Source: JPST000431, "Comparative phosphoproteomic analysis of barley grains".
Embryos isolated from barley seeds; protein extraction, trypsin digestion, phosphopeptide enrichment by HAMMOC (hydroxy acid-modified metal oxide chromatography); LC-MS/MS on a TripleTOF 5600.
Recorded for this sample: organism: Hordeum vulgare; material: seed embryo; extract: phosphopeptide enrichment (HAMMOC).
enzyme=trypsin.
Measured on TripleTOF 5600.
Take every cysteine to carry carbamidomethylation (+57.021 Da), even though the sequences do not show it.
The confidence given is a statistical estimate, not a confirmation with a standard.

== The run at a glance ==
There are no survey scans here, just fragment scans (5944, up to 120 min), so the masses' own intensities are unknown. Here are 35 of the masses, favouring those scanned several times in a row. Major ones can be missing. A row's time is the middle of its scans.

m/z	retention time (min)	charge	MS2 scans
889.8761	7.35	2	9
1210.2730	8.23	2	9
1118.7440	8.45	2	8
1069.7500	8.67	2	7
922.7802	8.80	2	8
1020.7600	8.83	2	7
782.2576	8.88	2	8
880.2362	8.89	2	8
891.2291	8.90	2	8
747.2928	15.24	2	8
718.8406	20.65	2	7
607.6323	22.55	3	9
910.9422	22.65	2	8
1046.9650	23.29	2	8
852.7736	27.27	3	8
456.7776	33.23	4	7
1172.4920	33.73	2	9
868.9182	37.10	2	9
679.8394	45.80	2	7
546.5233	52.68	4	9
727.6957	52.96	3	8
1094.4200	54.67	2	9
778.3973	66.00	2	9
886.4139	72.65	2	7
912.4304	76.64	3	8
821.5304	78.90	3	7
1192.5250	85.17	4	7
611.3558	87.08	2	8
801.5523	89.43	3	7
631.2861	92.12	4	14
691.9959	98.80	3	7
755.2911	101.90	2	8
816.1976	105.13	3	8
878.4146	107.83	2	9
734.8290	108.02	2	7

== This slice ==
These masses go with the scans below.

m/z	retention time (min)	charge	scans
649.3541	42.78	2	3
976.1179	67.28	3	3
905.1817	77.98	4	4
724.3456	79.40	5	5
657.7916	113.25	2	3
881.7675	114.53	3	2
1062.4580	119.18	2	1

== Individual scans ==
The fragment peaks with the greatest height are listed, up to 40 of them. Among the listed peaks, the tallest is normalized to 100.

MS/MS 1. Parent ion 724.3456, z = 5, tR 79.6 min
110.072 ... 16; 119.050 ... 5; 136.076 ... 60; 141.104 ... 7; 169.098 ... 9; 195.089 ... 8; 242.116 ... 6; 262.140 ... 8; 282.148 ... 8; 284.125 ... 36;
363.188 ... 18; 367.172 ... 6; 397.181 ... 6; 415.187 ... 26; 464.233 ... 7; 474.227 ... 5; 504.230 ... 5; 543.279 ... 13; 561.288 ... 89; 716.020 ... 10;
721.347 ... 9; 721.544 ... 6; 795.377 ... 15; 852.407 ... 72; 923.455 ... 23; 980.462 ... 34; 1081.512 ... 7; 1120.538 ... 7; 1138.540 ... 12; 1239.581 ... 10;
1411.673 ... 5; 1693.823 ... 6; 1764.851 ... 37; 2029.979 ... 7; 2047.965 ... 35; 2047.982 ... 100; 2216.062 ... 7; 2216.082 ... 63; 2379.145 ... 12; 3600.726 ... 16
Putative peptide: HGTAHTGPHGHHRPAAAAPADPAYTGTGAGAYPTTDK
Reliability: near certain
Other possibilities: none
Ions assigned: 110.072 imm H; 136.076 imm Y; 141.104 int PA-CO; 169.098 int PA; 195.089 b2; 262.140 y2; 284.125 int PAD; 363.188 y3; 367.172 b4; 464.233 y4; 504.230 b5; 543.279 y5-H2O; 561.288 y5; 795.377 y7; 852.407 y8; 923.455 y9; 980.462 y10; 1081.512 y11; 1120.538 y12-H2O; 1138.540 y12; 1239.581 y13; 1693.823 b17; 1764.851 b18; 2029.979 b21-H2O; 2047.965 b21; 2216.062 b23; 2379.145 b24

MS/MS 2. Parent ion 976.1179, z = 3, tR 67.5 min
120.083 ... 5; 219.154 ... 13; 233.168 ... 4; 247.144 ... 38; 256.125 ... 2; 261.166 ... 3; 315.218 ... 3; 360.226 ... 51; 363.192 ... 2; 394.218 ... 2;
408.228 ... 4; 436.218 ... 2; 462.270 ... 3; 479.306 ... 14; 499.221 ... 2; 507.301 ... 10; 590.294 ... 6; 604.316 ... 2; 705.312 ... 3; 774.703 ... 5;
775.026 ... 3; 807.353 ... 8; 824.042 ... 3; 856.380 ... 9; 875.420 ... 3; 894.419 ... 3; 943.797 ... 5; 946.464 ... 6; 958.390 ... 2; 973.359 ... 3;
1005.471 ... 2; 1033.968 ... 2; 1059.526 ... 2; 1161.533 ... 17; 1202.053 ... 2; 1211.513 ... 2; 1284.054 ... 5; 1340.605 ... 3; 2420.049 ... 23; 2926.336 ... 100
Putative peptide: VFLFPASGADQAASGSGS[Phospho]HLAAVDETGQR
Reliability: long shot
Other possibilities: VFLFPASGADQAASGS[Phospho]GSHLAAVDETGQR [long shot]; VFLFPASGADQAAS[Phospho]GSGSHLAAVDETGQR [long shot]
Too few site-determining ions to place the modification firmly.
Ions assigned, taking the likeliest candidate: 120.083 imm F; 247.144 b2; 360.226 b3; 408.228 int FLF; 507.301 b4; 590.294 y5; 705.312 y6; 856.380 y26^3; 875.420 y8; 946.464 y9; 1005.471 y21-H3PO4^2; 1033.968 y22-H3PO4^2; 1059.526 y10; 1161.533 y25-H3PO4^2; 1284.054 b26^2; 1340.605 y27^2; 2420.049 y25; 2926.336 precursor

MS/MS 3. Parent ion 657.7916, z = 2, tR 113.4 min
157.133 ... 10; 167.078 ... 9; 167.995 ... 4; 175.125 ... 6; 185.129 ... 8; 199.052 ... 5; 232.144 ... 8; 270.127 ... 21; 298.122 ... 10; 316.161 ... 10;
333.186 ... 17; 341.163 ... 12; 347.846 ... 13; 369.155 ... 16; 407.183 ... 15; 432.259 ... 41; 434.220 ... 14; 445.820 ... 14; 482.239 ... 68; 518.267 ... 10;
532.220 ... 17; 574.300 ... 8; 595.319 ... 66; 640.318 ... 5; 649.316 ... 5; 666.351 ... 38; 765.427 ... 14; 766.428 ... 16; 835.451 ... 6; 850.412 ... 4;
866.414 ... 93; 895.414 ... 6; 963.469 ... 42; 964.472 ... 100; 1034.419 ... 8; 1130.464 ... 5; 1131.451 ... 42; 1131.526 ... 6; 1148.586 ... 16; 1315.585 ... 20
Putative peptide: no reliable match

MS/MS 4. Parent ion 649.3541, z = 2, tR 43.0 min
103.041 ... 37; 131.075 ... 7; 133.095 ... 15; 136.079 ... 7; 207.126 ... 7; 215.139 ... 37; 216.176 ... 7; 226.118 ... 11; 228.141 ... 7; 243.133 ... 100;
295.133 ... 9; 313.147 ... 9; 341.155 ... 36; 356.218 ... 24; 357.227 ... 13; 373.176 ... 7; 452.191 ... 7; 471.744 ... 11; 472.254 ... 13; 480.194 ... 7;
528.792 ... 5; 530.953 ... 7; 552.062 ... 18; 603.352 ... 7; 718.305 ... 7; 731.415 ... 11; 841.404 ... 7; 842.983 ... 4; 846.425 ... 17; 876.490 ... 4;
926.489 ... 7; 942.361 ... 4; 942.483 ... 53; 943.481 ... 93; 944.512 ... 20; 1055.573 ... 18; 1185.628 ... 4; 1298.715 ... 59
Putative peptide: unknown

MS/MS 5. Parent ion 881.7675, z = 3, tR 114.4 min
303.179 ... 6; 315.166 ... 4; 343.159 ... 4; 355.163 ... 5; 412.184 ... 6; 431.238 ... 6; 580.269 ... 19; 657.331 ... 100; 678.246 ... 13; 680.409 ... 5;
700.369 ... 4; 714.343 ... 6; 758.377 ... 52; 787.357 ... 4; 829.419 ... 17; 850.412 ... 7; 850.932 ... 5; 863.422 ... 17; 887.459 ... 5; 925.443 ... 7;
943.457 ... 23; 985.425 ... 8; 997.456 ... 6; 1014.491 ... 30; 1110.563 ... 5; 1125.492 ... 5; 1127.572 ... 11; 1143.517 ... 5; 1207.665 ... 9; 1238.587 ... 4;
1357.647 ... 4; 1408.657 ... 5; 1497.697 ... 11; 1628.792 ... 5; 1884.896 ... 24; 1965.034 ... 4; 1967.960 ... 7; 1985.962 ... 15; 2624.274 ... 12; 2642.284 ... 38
Putative peptide: [Acetyl]-MVVAEWAAGTWLRDAWGDPSQVR
Reliability: toss-up
Other possibilities: none
Ions assigned: 315.166 int SQV; 700.369 y12^2; 758.377 y7; 850.412 b15^2; 863.422 y15-H2O^2; 943.457 b16^2; 1357.647 b12; 1628.792 b14

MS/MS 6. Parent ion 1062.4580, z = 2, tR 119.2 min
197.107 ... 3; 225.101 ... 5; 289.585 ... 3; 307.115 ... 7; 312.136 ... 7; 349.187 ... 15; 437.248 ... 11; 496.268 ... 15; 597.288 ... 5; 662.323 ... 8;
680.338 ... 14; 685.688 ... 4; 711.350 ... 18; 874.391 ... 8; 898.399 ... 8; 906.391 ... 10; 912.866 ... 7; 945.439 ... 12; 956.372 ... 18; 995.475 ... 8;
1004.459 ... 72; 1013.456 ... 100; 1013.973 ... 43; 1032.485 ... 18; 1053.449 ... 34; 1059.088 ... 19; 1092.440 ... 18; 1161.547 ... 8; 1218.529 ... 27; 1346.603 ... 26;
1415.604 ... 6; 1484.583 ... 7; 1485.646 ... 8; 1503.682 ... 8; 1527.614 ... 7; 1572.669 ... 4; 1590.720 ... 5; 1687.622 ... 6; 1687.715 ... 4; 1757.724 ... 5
Putative peptide: VISHSSS[Phospho]GAGESAYNTFSSR
Reliability: likely
Other possibilities: VISHS[Phospho]SSGAGESAYNTFSSR [long shot]; VISHSS[Phospho]SGAGESAYNTFSSR [long shot]
Too few site-determining ions to place the modification firmly.
Ions assigned, taking the likeliest candidate: 349.187 y3; 437.248 b4; 597.288 y5; 680.338 b7-H3PO4; 711.350 y6; 874.391 y7; 912.866 y17^2; 945.439 y8; 956.372 y18^2; 1013.456 precursor-H3PO4^2; 1032.485 y9; 1053.449 precursor-H2O^2; 1092.440 b11; 1218.529 y11; 1346.603 y13; 1415.604 y14-H3PO4; 1527.614 b15; 1757.724 b17-H2O

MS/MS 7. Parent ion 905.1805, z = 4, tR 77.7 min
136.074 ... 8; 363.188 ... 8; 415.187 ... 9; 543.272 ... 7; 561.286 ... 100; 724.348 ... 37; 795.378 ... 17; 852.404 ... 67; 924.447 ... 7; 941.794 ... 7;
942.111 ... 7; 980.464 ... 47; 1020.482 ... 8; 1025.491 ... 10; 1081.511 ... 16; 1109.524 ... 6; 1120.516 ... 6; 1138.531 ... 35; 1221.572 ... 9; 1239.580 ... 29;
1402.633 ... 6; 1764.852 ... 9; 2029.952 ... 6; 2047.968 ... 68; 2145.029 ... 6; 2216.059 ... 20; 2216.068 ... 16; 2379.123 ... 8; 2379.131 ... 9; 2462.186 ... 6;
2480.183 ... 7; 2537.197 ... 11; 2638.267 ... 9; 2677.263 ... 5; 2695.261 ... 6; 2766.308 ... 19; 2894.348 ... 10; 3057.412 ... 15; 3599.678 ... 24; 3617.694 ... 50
The same neutral mass as scan 1, in a different charge state, but 2 min earlier. Shared peaks include that scan's y3, y5, y7, y8, y10, y11, y12 and y13.
Putative peptide: HGTAHTGPHGHHRPAAAAPADPAYTGTGAGAYPTTDK
Reliability: very likely
Other possibilities: none
Ions assigned: 136.074 imm Y; 363.188 y3; 543.272 y5-H2O; 561.286 y5; 724.348 y6; 795.378 y7; 852.404 y8; 941.794 b30^3; 980.464 y10; 1025.491 y22-NH3^2; 1081.511 y11; 1109.524 y24-NH3^2; 1120.516 y12-H2O; 1138.531 y12; 1221.572 y13-H2O; 1239.580 y13; 1402.633 y14; 1764.852 b18; 2029.952 b21-H2O; 2047.968 b21; 2145.029 b22; 2216.059 b23; 2379.123 b24; 2462.186 b25-H2O; 2480.183 b25; 2537.197 b26; 2638.267 b27; 2677.263 b28-H2O; 2695.261 b28; 2766.308 b29; 2894.348 b31; 3057.412 b32; 3617.694 precursor

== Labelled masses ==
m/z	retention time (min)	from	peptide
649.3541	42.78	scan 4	not assigned
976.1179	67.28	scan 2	VFLFPASGADQAASGSGS[Phospho]HLAAVDETGQR (site uncertain)
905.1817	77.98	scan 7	HGTAHTGPHGHHRPAAAAPADPAYTGTGAGAYPTTDK
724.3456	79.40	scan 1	HGTAHTGPHGHHRPAAAAPADPAYTGTGAGAYPTTDK
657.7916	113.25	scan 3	not assigned
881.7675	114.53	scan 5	[Acetyl]-MVVAEWAAGTWLRDAWGDPSQVR (uncertain)
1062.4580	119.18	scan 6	VISHSSS[Phospho]GAGESAYNTFSSR (site uncertain)